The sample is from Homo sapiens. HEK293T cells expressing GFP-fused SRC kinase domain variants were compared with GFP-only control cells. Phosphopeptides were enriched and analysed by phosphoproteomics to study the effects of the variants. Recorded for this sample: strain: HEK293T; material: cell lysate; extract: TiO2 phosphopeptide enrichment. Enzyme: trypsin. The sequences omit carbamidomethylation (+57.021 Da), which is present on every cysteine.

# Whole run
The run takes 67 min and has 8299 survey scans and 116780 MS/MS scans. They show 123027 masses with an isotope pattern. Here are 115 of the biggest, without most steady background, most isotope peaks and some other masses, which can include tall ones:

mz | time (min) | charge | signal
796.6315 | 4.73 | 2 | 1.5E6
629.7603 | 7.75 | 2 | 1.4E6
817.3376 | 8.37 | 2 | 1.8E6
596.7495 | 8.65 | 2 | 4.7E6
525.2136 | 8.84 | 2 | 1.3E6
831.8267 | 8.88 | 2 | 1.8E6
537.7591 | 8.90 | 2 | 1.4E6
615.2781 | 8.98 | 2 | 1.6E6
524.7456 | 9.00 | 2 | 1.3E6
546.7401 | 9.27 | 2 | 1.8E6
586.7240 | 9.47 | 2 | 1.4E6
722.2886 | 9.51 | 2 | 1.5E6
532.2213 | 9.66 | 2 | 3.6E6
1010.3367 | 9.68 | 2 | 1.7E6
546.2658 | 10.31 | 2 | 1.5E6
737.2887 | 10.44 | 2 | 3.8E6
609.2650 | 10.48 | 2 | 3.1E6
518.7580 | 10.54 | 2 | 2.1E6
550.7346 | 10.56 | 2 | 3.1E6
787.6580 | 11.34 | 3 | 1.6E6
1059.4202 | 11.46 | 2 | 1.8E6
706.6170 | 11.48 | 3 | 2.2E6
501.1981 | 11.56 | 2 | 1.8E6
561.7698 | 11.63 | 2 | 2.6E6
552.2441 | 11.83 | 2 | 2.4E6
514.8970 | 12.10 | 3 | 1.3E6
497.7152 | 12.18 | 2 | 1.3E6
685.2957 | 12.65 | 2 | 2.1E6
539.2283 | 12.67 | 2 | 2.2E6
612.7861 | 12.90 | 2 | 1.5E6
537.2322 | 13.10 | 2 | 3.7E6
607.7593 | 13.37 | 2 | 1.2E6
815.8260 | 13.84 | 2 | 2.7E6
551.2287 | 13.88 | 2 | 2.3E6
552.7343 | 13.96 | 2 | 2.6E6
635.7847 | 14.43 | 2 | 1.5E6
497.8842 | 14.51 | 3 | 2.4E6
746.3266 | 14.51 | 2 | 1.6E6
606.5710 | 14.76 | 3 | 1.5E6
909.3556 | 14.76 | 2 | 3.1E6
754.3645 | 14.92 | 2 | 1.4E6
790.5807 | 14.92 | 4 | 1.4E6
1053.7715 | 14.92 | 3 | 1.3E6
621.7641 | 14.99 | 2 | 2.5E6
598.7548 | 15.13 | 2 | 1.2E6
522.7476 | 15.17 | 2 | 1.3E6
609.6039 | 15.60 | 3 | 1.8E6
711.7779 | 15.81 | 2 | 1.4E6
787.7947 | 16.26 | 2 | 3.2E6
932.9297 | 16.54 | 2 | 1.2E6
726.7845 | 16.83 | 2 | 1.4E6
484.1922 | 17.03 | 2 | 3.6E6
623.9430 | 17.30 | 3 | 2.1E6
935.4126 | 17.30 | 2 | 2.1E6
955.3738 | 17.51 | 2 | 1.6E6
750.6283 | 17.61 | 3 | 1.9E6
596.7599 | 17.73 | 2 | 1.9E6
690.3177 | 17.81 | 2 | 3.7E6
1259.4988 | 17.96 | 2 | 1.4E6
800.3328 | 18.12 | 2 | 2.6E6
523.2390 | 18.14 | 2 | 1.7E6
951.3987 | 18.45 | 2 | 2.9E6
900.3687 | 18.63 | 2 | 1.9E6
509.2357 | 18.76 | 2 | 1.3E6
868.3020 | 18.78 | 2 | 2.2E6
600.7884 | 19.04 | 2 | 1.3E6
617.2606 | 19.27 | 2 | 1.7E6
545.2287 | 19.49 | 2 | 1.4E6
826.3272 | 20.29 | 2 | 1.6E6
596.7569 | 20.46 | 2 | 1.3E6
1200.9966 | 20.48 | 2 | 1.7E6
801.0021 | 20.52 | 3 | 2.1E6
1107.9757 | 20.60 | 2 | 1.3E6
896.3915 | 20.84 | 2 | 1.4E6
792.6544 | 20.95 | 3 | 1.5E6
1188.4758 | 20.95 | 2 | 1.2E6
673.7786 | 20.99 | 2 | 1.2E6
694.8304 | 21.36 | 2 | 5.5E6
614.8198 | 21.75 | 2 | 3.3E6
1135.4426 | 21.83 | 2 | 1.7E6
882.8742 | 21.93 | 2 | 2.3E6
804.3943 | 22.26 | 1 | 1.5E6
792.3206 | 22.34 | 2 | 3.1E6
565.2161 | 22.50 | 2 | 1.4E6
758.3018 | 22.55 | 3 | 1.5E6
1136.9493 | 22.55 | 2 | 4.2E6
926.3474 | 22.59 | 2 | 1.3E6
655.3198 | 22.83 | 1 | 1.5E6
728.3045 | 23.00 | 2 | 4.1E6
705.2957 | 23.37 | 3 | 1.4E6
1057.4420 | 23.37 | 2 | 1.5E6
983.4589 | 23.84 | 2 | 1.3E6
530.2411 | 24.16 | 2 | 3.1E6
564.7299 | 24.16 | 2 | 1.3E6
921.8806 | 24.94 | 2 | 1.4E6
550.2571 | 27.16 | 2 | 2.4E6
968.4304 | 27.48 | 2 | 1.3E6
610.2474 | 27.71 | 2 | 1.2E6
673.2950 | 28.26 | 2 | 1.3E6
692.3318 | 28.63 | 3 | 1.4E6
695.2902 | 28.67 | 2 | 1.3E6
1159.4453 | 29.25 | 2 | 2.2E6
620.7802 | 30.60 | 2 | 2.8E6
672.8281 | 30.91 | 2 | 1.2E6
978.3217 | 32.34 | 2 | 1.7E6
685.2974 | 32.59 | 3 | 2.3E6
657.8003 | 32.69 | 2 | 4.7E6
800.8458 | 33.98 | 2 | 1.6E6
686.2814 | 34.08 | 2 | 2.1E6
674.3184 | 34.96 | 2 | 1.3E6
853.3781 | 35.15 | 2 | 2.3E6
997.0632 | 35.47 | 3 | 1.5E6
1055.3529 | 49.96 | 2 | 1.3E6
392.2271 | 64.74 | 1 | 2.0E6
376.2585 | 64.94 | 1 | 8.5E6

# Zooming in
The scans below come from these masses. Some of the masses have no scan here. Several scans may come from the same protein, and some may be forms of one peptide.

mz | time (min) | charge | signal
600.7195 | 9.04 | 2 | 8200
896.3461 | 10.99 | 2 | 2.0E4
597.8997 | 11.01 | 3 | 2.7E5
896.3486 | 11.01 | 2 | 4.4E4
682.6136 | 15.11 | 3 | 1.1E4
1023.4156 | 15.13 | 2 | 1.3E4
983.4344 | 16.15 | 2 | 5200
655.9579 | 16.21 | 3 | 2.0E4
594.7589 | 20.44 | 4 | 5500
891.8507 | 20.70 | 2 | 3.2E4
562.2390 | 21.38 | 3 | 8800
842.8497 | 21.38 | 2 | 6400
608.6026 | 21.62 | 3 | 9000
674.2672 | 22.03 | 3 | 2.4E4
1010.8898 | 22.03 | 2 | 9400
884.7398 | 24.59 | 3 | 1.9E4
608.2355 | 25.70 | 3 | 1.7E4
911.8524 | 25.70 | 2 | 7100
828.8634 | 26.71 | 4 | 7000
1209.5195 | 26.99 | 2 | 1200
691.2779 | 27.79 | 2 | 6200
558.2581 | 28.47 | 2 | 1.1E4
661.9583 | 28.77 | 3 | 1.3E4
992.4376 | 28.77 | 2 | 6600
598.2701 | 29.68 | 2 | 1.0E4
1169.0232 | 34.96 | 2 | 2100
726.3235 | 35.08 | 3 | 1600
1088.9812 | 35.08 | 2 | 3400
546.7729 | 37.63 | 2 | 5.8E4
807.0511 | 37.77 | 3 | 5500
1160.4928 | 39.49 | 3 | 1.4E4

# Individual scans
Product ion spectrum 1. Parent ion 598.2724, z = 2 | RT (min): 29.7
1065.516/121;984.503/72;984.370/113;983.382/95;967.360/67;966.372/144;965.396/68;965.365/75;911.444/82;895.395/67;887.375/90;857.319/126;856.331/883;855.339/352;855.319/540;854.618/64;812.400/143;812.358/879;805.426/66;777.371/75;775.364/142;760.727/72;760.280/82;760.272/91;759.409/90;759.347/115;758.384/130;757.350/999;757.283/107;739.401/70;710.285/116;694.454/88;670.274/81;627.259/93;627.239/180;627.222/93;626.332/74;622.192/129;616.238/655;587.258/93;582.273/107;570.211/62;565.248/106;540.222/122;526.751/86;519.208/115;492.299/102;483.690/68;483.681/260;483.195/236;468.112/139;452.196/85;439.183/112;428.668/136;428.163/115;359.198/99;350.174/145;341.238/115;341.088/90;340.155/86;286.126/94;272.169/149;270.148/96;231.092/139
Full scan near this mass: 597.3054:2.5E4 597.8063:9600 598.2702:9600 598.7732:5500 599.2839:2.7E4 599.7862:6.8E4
Ranked matches: {"VIQPMGMS[Phospho]PR": 0.99}
Protein: Chaperone Ric-8A (RIC8A, Q9NPQ8)
Assignments: {"757.350": "y7-H3PO4", "855.319": "y7", "483.681": "y8-NH3++", "483.195": "y8-H2O++", "627.239": "y5", "272.169": "y2", "966.372": "y8-NH3", "540.222": "y9-NH3++", "428.163": "y7++", "983.382": "y8", "965.365": "y8-H2O", "626.332": "b6", "570.211": "y4"}

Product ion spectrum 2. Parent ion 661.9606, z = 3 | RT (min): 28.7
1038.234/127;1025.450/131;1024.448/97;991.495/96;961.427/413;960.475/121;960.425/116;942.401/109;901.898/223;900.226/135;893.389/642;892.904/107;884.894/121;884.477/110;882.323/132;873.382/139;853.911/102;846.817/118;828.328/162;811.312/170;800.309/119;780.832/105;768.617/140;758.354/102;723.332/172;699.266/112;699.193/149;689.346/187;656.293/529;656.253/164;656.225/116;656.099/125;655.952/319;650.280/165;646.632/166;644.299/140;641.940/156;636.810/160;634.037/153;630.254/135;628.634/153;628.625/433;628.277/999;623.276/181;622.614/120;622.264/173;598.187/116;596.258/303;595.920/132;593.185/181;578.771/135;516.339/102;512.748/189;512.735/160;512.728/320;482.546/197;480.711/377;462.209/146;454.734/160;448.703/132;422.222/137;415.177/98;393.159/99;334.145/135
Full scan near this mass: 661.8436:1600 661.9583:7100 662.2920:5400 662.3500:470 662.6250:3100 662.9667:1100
Ranked matches: {"TPTY[Phospho]REPVSDY[Phospho]QVLR": 0.90}
Protein: Transcription initiation factor TFIID subunit 8 (TAF8, Q7Z7C8)
Assignments: {"628.277": "y14+++", "893.389": "y13++", "656.293": "precursor-NH3+++", "480.711": "y7++", "512.728": "b8++", "655.952": "precursor-H2O+++", "811.312": "b6-NH3", "828.328": "b6", "873.382": "y6", "578.771": "y9++", "595.920": "y13+++", "960.425": "y7", "942.401": "y7-H2O", "758.354": "y5", "1024.448": "b8"}

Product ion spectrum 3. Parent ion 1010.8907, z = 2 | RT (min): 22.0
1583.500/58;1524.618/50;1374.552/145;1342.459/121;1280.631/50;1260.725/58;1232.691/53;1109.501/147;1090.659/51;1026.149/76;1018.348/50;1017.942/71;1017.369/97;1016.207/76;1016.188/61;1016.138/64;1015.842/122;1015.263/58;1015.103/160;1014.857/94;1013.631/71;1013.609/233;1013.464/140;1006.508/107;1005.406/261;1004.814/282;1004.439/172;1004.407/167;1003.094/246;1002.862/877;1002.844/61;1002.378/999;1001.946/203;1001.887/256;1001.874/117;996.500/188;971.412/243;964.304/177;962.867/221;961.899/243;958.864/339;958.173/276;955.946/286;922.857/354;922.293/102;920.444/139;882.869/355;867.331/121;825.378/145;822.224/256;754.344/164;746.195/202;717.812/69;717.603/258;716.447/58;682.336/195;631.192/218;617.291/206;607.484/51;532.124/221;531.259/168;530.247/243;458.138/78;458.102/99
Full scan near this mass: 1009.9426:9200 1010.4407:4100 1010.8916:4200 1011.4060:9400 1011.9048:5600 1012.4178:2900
Ranked matches: {"CQY[Phospho]VGNCSFAHSPEER": 0.90}
Protein: Zinc finger CCCH domain-containing protein 7A (ZC3H7A, Q8IWR0) (or a close relative)
Assignments: {"1002.378": "precursor-NH3++", "1001.887": "precursor-H2O++", "530.247": "y4", "961.899": "precursor-H3PO4++", "532.124": "b3", "631.192": "b4", "617.291": "y5", "754.344": "y6", "825.378": "y7"}

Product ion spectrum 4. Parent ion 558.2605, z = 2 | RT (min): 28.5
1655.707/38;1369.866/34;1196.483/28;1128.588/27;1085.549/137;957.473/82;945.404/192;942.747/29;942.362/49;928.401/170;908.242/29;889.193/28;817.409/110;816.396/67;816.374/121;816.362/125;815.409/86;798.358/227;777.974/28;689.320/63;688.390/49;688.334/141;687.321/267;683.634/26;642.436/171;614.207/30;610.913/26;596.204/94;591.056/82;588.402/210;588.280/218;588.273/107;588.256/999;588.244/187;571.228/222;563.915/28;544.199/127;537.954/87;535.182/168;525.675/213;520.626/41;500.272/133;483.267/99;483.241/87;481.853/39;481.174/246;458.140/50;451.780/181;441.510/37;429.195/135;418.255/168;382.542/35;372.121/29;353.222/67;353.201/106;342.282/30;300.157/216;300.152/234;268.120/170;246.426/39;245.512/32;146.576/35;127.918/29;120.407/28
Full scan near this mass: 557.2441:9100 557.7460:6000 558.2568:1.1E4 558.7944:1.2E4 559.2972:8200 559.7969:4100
Ranked matches: {"GIEEVGIY[Phospho]R": 0.99}
Protein: Active breakpoint cluster region-related protein (ABR, Q12979)
Assignments: {"588.256": "y4", "687.321": "y5", "798.358": "y6-H2O", "571.228": "y4-NH3", "300.157": "b3", "945.404": "y7", "429.195": "b4", "816.362": "y6"}

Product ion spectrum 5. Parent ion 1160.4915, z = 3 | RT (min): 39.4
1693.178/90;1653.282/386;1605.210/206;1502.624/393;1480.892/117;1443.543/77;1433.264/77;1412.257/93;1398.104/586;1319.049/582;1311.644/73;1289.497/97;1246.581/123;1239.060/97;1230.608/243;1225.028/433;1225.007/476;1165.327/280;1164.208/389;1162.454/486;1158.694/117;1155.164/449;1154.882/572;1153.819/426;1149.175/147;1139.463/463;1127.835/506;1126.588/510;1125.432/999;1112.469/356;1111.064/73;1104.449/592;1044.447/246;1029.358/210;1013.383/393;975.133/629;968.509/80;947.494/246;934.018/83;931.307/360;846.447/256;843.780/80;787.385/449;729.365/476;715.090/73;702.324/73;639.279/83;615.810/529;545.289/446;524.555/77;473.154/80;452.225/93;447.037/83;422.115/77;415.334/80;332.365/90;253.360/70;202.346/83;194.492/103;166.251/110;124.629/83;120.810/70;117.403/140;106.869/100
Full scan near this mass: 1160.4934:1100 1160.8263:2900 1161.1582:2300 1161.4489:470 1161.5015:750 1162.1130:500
Ranked matches: {"DHGFEVASTS[Phospho]PEDESPGSNPEPDATPFQEGLR": 0.20, "DHGFEVASTSPEDES[Phospho]PGSNPEPDATPFQEGLR": 0.20, "DHGFEVAS[Phospho]TSPEDESPGSNPEPDATPFQEGLR": 0.10, "none of these": 0.50}
Same sequence; the site is what is uncertain.
Protein: Caspase-9 (CASP9, P55211), if the peptide is right
Assignments (best match): {"1125.432": "b21++", "1398.104": "y26++", "1319.049": "y24++", "615.810": "y11++", "1127.835": "precursor-H3PO4+++", "846.447": "y7", "947.494": "y8", "1230.608": "y11"}

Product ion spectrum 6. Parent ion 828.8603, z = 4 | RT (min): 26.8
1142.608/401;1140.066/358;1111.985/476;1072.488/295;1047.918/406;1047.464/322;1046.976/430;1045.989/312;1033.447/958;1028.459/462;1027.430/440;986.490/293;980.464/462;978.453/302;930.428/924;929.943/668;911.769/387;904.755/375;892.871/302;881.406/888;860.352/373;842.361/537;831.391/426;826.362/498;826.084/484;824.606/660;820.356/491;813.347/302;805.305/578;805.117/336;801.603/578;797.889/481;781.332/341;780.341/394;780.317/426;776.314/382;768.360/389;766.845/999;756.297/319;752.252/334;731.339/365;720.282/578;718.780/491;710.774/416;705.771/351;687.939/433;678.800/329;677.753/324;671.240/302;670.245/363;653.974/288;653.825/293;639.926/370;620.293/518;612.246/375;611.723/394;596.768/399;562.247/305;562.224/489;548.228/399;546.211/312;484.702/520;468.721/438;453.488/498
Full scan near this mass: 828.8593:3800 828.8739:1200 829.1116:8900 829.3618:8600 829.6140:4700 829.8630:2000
Ranked matches: {"TNSDS[Phospho]ALHQSTMTPTQPESFSSGSQDVHQK": 0.25, "TNS[Phospho]DSALHQSTMTPTQPESFSSGSQDVHQK": 0.25, "T[Phospho]NSDSALHQSTMTPTQPESFSSGSQDVHQK": 0.20, "TNSDSALHQS[Phospho]TMTPTQPESFSSGSQDVHQK": 0.15, "none of these": 0.15}
Same sequence; the site is what is uncertain.
Protein: CREB-regulated transcription coactivator 1 (CRTC1, Q6UUV9)
Assignments (best match): {"766.845": "y14++", "881.406": "y16++", "929.943": "y17++", "824.606": "precursor-NH3++++", "620.293": "y17+++", "718.780": "b13-H2O++", "980.464": "y18++", "468.721": "b9-H3PO4++", "776.314": "b14++", "731.339": "y20+++", "752.252": "b7-NH3", "678.800": "b13-H3PO4++", "1045.989": "y19++", "1072.488": "y10", "653.974": "y18+++"}

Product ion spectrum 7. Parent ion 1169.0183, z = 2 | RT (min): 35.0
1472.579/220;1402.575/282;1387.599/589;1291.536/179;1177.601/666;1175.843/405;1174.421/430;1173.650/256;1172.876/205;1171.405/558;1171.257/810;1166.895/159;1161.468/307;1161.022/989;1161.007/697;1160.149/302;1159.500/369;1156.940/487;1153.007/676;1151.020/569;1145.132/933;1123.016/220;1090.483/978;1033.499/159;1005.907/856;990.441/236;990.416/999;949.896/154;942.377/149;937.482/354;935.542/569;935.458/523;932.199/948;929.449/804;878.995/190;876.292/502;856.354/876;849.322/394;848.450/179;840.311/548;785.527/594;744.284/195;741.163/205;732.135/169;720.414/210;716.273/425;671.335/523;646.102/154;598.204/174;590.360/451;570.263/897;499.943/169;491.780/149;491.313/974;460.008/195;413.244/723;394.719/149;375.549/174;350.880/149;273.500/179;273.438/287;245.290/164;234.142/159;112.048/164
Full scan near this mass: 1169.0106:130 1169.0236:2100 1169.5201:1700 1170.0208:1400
Ranked matches: {"ASTVNY[Phospho]CGLNEISEETTIQK": 0.90}
Protein: Centrosomal protein of 44 kDa (CEP44, Q9C0F1)
Assignments: {"1177.601": "y10", "935.458": "y8", "876.292": "b7", "590.360": "y5", "716.273": "b6", "1402.575": "b12", "1472.579": "b13-NH3", "848.450": "y7"}

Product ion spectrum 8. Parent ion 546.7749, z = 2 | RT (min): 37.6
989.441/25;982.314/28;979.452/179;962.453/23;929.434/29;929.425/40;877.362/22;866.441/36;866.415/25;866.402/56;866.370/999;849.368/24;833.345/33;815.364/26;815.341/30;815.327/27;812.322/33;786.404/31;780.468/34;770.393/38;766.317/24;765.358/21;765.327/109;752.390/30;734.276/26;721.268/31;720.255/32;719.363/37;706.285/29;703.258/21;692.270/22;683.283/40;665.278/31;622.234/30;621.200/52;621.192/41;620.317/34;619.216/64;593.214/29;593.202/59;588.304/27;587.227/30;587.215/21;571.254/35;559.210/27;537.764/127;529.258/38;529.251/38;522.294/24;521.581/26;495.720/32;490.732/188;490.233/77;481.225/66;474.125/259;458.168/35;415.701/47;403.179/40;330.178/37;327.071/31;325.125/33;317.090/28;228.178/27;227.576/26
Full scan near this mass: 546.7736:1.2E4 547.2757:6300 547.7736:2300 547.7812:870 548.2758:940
Ranked matches: {"LLTY[Phospho]EFVK": 0.95}
Protein: Melanoma-associated antigen D1 (MAGED1, Q9Y5V3)
Assignments: {"866.370": "y6", "474.125": "internal TY[Phospho]E", "979.452": "y7", "537.764": "precursor-H2O++", "765.327": "y5", "490.233": "y7++", "481.225": "y7-H2O++", "619.216": "internal Y[Phospho]EFV", "621.200": "internal TY[Phospho]EF", "458.168": "internal LTY[Phospho]", "571.254": "b4", "522.294": "y4", "587.215": "internal LTY[Phospho]E"}

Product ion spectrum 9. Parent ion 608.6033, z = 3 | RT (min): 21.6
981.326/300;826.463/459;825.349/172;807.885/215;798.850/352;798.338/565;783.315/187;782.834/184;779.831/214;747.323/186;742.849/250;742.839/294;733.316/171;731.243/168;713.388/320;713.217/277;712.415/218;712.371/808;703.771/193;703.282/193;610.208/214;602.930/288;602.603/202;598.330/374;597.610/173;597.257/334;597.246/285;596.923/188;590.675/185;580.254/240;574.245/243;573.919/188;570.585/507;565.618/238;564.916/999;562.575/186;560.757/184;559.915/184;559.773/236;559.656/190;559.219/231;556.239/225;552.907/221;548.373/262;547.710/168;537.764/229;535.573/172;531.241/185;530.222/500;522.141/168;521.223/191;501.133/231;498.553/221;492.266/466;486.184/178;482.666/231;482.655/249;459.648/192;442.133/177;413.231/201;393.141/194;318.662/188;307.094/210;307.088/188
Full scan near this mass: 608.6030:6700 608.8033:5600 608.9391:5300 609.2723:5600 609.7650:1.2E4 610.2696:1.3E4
Ranked matches: {"NPEEY[Phospho]QGTLNSHLNK": 0.90}
Protein: Inhibitor of Bruton tyrosine kinase (IBTK, Q9P2D0)
Assignments: {"712.371": "y6", "798.338": "y13-NH3++", "570.585": "y14+++", "492.266": "y9++", "598.330": "y5", "981.326": "b8-H2O", "602.930": "precursor-NH3+++", "713.217": "b5", "501.133": "internal EY[Phospho]Q", "602.603": "precursor-H2O+++", "413.231": "y7++"}

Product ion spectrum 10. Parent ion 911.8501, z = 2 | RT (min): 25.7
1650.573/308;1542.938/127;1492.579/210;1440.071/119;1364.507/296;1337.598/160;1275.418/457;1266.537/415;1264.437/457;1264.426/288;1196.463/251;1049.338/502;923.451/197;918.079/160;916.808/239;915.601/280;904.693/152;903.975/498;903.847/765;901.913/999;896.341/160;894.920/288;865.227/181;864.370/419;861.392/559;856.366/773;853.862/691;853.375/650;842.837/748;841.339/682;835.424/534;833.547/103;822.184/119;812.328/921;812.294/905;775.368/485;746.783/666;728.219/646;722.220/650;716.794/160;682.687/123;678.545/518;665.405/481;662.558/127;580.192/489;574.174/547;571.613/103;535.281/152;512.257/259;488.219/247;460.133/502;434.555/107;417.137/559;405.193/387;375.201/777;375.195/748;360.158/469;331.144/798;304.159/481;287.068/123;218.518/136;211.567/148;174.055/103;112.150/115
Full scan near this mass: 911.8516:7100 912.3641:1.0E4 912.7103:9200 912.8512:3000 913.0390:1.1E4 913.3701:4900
Ranked matches: {"AQMEVY[Phospho]CSDFHAER": 0.99}
Protein: Optineurin (OPTN, Q96CV9)
Assignments: {"812.294": "y12++", "331.144": "b3", "375.201": "y3", "746.783": "y11++", "861.392": "y7", "1049.338": "b8", "304.159": "y2", "360.158": "internal MEV", "1264.437": "y9", "512.257": "y4", "488.219": "internal QMEV", "1492.579": "y11"}

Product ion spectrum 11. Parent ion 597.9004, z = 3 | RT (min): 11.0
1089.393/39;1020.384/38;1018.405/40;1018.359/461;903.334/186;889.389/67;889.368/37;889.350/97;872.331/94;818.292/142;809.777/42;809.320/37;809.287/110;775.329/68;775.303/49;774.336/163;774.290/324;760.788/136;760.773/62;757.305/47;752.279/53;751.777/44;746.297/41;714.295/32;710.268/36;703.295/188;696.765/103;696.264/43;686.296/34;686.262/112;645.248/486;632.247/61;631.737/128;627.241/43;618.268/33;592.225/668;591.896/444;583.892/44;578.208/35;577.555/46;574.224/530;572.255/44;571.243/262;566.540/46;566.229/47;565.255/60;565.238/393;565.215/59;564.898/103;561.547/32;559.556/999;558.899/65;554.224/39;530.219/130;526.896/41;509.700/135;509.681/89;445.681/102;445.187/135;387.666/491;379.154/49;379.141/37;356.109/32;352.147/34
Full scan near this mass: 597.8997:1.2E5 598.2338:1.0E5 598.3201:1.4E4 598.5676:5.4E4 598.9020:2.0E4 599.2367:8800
Ranked matches: {"DREEDEEDAY[Phospho]ERR": 0.99}
Protein: RNA-binding protein 25 (RBM25, P49756)
Assignments: {"559.556": "y12+++", "592.225": "precursor-NH3+++", "574.224": "y8++", "387.666": "y5++", "645.248": "b5", "1018.359": "b8", "591.896": "precursor-H2O+++", "565.238": "precursor-H3PO4+++", "774.290": "b6", "703.295": "y4", "903.334": "b7", "774.336": "y5", "760.788": "y11++", "445.187": "y6++", "509.700": "y7++", "530.219": "b4", "631.737": "y9++", "686.262": "y4-NH3", "809.287": "b12++", "889.350": "y6", "872.331": "y6-NH3", "509.681": "b8++", "565.215": "y8-H2O++", "752.279": "y11-NH3++", "379.154": "y5-NH3++", "757.305": "y5-NH3", "751.777": "y11-H2O++", "627.241": "b5-H2O", "696.264": "y10++", "746.297": "a6", "1018.405": "y7", "1089.393": "b9", "379.141": "b6-NH3++", "352.147": "y4++"}

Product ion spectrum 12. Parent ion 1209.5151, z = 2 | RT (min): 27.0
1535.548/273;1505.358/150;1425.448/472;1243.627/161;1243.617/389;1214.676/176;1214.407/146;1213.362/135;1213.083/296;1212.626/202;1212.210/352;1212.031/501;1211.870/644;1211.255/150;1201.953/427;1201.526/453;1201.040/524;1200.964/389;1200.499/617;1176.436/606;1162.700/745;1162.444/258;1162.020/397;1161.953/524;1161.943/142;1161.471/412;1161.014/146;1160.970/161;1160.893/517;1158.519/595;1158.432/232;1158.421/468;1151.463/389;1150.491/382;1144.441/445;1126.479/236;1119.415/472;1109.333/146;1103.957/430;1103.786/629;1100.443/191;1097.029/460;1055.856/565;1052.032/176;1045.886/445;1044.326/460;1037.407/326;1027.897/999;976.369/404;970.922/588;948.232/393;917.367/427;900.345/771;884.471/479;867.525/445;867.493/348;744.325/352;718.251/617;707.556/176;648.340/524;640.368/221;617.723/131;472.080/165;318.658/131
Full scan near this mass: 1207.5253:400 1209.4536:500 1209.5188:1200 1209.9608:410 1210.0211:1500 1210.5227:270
Ranked matches: {"DEEQSEADAGSGPPT[Phospho]PGPTTLGPK": 0.50, "none of these": 0.50}
Protein: Helicase SRCAP (SRCAP, Q6ZRS2), if the peptide is right
Assignments: {"718.251": "b6", "1200.499": "precursor-H2O++", "1176.436": "b12", "1119.415": "b11", "1158.421": "b12-H2O", "867.493": "y9"}

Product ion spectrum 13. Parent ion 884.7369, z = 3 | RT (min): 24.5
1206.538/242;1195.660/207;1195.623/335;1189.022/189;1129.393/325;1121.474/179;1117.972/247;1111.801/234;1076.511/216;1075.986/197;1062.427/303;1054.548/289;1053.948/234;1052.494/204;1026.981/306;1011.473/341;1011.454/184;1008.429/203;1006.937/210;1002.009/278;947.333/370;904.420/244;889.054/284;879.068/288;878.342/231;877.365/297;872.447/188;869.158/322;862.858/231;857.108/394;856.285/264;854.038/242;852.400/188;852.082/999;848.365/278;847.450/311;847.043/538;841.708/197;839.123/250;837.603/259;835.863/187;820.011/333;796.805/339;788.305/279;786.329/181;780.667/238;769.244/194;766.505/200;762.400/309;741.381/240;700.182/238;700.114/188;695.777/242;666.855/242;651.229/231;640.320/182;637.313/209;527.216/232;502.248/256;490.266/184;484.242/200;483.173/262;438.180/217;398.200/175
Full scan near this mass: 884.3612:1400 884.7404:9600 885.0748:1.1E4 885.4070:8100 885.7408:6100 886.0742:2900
Ranked matches: {"IPATEQTNQVIEKASDS[Phospho]EEPEEK": 0.60, "IPATEQTNQVIEKAS[Phospho]DSEEPEEK": 0.30}
Same sequence; the site is what is uncertain.
Protein: Endoplasmic reticulum junction formation protein lunapark (LNPK, Q9C0E8)
Assignments (best match): {"852.082": "precursor-H3PO4+++", "847.043": "y22+++", "1195.623": "b11", "1129.393": "y9", "762.400": "b14++", "1026.981": "b19-H3PO4++", "879.068": "precursor-NH3+++", "502.248": "y4", "741.381": "b7", "1006.937": "y17++", "484.242": "y4-H2O", "1075.986": "b19++", "1189.022": "b21++", "1011.454": "b18++", "640.320": "b6"}

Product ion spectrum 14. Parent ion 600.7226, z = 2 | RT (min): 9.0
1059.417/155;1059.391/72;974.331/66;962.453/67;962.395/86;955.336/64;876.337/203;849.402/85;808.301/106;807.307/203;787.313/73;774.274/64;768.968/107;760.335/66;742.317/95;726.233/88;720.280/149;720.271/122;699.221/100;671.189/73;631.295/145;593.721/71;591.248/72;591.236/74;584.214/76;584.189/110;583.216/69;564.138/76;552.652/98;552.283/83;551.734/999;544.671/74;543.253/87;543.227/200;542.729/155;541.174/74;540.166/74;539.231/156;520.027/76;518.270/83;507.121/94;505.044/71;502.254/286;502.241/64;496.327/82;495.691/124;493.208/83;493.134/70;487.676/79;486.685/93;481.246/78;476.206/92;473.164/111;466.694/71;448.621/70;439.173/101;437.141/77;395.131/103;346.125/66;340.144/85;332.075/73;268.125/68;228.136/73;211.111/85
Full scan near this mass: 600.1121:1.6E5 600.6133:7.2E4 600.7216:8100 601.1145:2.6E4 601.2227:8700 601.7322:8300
Ranked matches: {"AS[Phospho]DSEEPEEK": 0.85, "ASDS[Phospho]EEPEEK": 0.05}
Same sequence; the site is what is uncertain.
Protein: Endoplasmic reticulum junction formation protein lunapark (LNPK, Q9C0E8)
Assignments (best match): {"551.734": "precursor-H3PO4++", "502.254": "y4", "631.295": "y5", "742.317": "y6-H2O", "962.395": "y8", "760.335": "y6", "346.125": "internal SEE"}

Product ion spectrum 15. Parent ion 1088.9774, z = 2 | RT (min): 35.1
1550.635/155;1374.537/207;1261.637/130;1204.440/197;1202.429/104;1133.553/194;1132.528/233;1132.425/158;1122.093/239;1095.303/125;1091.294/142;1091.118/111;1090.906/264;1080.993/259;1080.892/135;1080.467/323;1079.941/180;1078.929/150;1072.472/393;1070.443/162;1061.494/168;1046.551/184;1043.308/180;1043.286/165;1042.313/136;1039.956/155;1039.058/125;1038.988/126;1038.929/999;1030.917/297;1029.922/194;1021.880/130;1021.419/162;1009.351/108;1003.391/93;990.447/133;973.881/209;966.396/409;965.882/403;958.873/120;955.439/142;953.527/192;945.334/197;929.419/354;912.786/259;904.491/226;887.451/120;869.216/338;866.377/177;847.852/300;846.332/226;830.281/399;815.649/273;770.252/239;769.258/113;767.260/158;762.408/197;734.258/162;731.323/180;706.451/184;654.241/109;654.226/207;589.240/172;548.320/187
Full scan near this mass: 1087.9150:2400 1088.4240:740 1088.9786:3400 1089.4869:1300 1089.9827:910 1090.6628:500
Ranked matches: {"GPNAAY[Phospho]DFSQAATTGELAANK": 0.90}
Protein: Melanoma-associated antigen D1 (MAGED1, Q9Y5V3)
Assignments: {"1080.467": "precursor-NH3++", "654.226": "b6", "1374.537": "b13", "1046.551": "y11", "1261.637": "y13", "887.451": "y9-NH3", "769.258": "b7"}

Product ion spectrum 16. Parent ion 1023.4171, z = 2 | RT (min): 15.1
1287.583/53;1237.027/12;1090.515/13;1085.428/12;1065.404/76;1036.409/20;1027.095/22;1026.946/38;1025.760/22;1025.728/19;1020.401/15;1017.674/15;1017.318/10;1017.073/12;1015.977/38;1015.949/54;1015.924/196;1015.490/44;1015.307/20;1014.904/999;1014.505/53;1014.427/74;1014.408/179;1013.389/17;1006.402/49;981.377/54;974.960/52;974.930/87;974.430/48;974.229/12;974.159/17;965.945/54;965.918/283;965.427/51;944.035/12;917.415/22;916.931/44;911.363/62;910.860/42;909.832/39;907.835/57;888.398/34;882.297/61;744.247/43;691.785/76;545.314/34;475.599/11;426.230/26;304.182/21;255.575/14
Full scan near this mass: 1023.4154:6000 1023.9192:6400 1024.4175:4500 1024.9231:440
Ranked matches: {"QPTVAS[Phospho]PAES[Phospho]DEENRQK": 0.70, "QPT[Phospho]VASPAES[Phospho]DEENRQK": 0.15}
Same sequence; the site is what is uncertain.
Protein: DNA-binding protein SATB1 (SATB1, Q01826)
Assignments (best match): {"1014.904": "precursor-NH3++", "1014.408": "precursor-H2O++", "974.930": "precursor-H3PO4++ M+1", "691.785": "y11++", "911.363": "y15++ M+1", "974.430": "precursor-H3PO4++", "910.860": "y15++", "545.314": "y4", "426.230": "b4", "1085.428": "y8"}

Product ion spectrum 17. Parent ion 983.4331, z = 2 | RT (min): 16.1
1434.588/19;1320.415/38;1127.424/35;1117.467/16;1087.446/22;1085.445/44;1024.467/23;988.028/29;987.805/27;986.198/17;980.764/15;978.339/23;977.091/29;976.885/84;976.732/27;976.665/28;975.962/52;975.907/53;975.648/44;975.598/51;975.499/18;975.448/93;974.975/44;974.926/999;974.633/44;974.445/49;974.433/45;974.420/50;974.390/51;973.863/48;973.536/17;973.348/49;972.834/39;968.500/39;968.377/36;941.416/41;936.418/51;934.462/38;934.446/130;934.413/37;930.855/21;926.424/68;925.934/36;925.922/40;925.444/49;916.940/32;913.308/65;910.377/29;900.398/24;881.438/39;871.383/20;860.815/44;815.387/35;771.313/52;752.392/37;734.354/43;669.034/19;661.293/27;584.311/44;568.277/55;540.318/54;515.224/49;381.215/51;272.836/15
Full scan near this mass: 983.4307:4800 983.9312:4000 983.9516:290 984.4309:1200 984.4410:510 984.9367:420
Ranked matches: {"QPTVASPAES[Phospho]DEENRQK": 0.90}
Protein: DNA-binding protein SATB1 (SATB1, Q01826)
Assignments: {"974.926": "precursor-NH3++", "934.446": "precursor-H3PO4++", "974.420": "precursor-H2O++", "584.311": "b6", "1085.445": "y8", "881.438": "b9", "752.392": "b8", "910.377": "b16++"}

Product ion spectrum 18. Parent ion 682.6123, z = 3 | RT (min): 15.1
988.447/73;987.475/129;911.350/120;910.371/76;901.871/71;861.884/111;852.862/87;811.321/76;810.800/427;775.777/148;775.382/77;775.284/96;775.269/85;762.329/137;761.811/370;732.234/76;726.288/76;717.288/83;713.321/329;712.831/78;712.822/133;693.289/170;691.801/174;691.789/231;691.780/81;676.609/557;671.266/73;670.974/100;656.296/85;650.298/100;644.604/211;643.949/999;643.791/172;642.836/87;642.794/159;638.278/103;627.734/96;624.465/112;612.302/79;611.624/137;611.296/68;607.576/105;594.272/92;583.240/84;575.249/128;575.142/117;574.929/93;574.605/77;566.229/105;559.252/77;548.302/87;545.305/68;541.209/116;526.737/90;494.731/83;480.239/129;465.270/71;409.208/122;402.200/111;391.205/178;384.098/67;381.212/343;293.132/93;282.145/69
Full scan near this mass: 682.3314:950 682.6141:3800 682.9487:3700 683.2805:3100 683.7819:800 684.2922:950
Ranked matches: {"QPTVAS[Phospho]PAES[Phospho]DEENRQK": 0.90}
Protein: DNA-binding protein SATB1 (SATB1, Q01826)
Assignments: {"676.609": "precursor-H2O+++", "810.800": "y13++", "761.811": "y13-H3PO4++", "642.794": "y11-H3PO4++", "480.239": "b5-NH3", "409.208": "b4-NH3", "402.200": "y6++", "861.884": "y15-H3PO4++", "607.576": "y15+++", "775.284": "y12++", "594.272": "y10-H3PO4++", "691.780": "y11++", "726.288": "y12-H3PO4++", "901.871": "y15-H2O++", "545.305": "y4"}

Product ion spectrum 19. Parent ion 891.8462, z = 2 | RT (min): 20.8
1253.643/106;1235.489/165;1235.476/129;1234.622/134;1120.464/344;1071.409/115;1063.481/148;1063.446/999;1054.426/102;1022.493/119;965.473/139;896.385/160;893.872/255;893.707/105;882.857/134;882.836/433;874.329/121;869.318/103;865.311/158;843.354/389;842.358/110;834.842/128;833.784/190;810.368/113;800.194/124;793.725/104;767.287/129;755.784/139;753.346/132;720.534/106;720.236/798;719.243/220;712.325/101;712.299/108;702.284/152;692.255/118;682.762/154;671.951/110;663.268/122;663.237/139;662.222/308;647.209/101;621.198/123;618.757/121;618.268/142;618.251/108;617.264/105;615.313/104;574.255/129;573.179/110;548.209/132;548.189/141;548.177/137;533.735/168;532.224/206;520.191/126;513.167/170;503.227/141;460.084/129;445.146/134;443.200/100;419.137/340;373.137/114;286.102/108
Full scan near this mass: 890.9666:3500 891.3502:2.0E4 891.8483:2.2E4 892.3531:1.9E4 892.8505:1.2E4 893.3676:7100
Ranked matches: no peptide assigned

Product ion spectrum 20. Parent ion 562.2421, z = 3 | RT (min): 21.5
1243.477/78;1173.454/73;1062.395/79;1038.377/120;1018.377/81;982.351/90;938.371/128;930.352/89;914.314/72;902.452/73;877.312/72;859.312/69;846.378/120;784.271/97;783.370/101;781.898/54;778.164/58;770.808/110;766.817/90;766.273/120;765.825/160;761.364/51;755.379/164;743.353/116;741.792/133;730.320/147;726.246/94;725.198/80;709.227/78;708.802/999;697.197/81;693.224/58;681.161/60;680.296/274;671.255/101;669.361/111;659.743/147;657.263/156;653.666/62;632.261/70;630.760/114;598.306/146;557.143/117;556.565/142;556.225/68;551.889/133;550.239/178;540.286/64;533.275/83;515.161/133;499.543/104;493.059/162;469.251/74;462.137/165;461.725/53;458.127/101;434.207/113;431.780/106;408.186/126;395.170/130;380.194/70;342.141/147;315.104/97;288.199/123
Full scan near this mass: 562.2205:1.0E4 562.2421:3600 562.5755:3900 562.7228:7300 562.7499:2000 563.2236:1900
Ranked matches: {"GPNGVY[Phospho]DFSQAHNAK": 0.99}
Protein: Melanoma-associated antigen D1 (MAGED1, Q9Y5V3)
Assignments: {"708.802": "y12++", "680.296": "y11++", "755.379": "y7", "765.825": "y13++", "556.565": "precursor-NH3+++", "408.186": "b5-NH3", "630.760": "y10++", "434.207": "internal FSQA", "930.352": "b8", "1243.477": "y10-NH3", "469.251": "y4", "902.452": "y8", "540.286": "y5"}

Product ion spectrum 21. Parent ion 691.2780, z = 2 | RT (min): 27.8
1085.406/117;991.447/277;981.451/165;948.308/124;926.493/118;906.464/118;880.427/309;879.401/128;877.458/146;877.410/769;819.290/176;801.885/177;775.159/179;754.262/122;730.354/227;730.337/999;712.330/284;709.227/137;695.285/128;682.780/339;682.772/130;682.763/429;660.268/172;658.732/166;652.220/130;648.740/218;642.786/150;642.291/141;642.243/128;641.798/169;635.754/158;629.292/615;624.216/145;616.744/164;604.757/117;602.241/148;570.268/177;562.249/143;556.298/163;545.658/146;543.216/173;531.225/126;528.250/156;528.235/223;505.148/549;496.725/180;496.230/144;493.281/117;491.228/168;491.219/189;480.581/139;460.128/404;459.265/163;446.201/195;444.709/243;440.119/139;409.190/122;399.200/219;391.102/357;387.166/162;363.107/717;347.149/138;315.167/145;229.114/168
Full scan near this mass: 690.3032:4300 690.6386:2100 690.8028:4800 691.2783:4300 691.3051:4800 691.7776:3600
Ranked matches: {"Y[Phospho]FNFTTEDHK": 0.99}
Protein: Protection of telomeres protein 1 (POT1, Q9NUX5)
Assignments: {"730.337": "y6", "877.410": "y7", "363.107": "a2", "629.292": "y5", "505.148": "b3", "682.763": "precursor-NH3++", "391.102": "b2", "712.330": "y6-H2O", "991.447": "y8", "528.235": "y4", "399.200": "y3", "496.230": "y8++", "642.291": "precursor-H3PO4++", "652.220": "b4", "409.190": "internal FNF"}

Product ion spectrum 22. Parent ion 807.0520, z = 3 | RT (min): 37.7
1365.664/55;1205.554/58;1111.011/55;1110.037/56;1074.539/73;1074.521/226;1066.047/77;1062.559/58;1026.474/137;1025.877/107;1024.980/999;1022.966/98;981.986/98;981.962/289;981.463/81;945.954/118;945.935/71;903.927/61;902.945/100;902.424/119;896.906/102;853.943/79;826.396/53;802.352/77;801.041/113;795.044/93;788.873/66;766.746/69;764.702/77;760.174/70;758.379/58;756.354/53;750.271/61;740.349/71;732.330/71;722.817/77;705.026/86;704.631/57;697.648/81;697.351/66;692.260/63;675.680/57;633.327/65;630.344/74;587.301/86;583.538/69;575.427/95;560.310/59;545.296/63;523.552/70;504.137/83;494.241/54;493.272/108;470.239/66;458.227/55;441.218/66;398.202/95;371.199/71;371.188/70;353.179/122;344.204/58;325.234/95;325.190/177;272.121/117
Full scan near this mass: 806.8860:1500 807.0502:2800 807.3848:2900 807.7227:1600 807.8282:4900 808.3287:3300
Ranked matches: {"EAAVSASDILQESAIHS[Phospho]PGTVEK": 0.80, "EAAVSASDILQES[Phospho]AIHSPGTVEK": 0.10}
Same sequence; the site is what is uncertain.
Protein: Protein CUSTOS (CUSTOS, Q96C57)
Assignments (best match): {"1024.980": "y19++", "1074.521": "y20++", "353.179": "b4-H2O", "902.424": "y16++", "945.954": "y17++", "272.121": "b3", "801.041": "precursor-H2O+++", "1022.966": "b20++", "981.463": "y18++", "722.817": "y13-H2O++", "630.344": "y6", "371.188": "b4", "1205.554": "y11", "1110.037": "y21++", "458.227": "b5", "826.396": "b9-H2O"}

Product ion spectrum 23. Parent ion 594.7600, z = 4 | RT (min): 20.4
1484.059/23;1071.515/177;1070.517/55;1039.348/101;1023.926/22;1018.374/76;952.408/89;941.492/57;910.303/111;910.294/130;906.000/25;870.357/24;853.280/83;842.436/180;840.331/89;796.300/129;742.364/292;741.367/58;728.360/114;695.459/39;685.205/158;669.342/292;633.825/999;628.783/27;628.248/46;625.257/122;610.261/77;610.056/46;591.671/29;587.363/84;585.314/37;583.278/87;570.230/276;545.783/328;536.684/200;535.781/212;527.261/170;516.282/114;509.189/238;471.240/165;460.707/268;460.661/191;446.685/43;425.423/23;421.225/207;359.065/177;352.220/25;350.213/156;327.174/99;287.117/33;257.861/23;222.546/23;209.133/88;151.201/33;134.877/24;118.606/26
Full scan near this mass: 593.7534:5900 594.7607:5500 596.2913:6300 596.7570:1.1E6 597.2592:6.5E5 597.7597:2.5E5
Ranked matches: {"EHLDDY[Phospho]GEAPVETDGEHVKR": 0.90}
Protein: Ski-like protein (SKIL, P12757)
Assignments: {"633.825": "y11++", "669.342": "y12++", "527.261": "y9-NH3++", "471.240": "y8++", "910.294": "b7", "1039.348": "b8", "853.280": "b6", "941.492": "y8", "1070.517": "y9"}

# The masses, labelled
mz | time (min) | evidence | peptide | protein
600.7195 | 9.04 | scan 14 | AS[Phospho]DSEEPEEK (site uncertain) | LNPK
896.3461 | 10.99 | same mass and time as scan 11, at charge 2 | DREEDEEDAY[Phospho]ERR | RBM25
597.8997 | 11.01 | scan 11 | DREEDEEDAY[Phospho]ERR | RBM25
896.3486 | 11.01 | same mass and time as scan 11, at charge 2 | DREEDEEDAY[Phospho]ERR | RBM25
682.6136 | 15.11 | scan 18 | QPTVAS[Phospho]PAES[Phospho]DEENRQK | SATB1
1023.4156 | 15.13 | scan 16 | QPTVAS[Phospho]PAES[Phospho]DEENRQK (site uncertain) | SATB1
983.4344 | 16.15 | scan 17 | QPTVASPAES[Phospho]DEENRQK | SATB1
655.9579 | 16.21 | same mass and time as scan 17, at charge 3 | QPTVASPAES[Phospho]DEENRQK | SATB1
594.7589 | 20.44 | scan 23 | EHLDDY[Phospho]GEAPVETDGEHVKR | SKIL
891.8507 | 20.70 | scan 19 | no label | -
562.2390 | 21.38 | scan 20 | GPNGVY[Phospho]DFSQAHNAK | MAGED1
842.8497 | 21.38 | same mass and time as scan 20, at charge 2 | GPNGVY[Phospho]DFSQAHNAK | MAGED1
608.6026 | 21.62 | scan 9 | NPEEY[Phospho]QGTLNSHLNK | IBTK
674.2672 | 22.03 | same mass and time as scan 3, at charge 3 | CQY[Phospho]VGNCSFAHSPEER | ZC3H7A (or a close relative)
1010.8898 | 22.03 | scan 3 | CQY[Phospho]VGNCSFAHSPEER | ZC3H7A (or a close relative)
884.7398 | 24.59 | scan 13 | IPATEQTNQVIEKASDS[Phospho]EEPEEK (site uncertain) | LNPK
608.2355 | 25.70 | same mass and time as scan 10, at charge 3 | AQMEVY[Phospho]CSDFHAER | OPTN
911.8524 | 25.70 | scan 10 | AQMEVY[Phospho]CSDFHAER | OPTN
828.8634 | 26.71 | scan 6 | TNSDS[Phospho]ALHQSTMTPTQPESFSSGSQDVHQK (site uncertain) | CRTC1
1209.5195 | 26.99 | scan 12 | DEEQSEADAGSGPPT[Phospho]PGPTTLGPK (uncertain) | SRCAP, if the peptide is right
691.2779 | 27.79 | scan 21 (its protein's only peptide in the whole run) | Y[Phospho]FNFTTEDHK | POT1 (rests on one peptide)
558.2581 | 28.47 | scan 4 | GIEEVGIY[Phospho]R | ABR
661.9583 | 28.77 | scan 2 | TPTY[Phospho]REPVSDY[Phospho]QVLR | TAF8
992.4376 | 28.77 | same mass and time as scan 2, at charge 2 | TPTY[Phospho]REPVSDY[Phospho]QVLR | TAF8
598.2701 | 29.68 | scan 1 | VIQPMGMS[Phospho]PR | RIC8A
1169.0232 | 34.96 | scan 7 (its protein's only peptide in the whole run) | ASTVNY[Phospho]CGLNEISEETTIQK | CEP44 (rests on one peptide)
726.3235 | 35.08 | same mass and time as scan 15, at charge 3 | GPNAAY[Phospho]DFSQAATTGELAANK | MAGED1
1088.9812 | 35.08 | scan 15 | GPNAAY[Phospho]DFSQAATTGELAANK | MAGED1
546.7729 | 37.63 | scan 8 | LLTY[Phospho]EFVK | MAGED1
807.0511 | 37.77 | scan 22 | EAAVSASDILQESAIHS[Phospho]PGTVEK (site uncertain) | CUSTOS
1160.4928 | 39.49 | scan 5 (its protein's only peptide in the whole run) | DHGFEVASTS[Phospho]PEDESPGSNPEPDATPFQEGLR (only a guess) | CASP9, if the peptide is right (rests on one peptide)

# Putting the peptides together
- Scans 8, 15 and 20: 3 peptides of Melanoma-associated antigen D1 (MAGED1, Q9Y5V3). These scans cover residues 87-101, 121-141 and 606-613 of its 778 residues.
- Scans 13 and 14: 2 peptides of Endoplasmic reticulum junction formation protein lunapark (LNPK, Q9C0E8). These scans cover residues 370-392 of its 428 residues.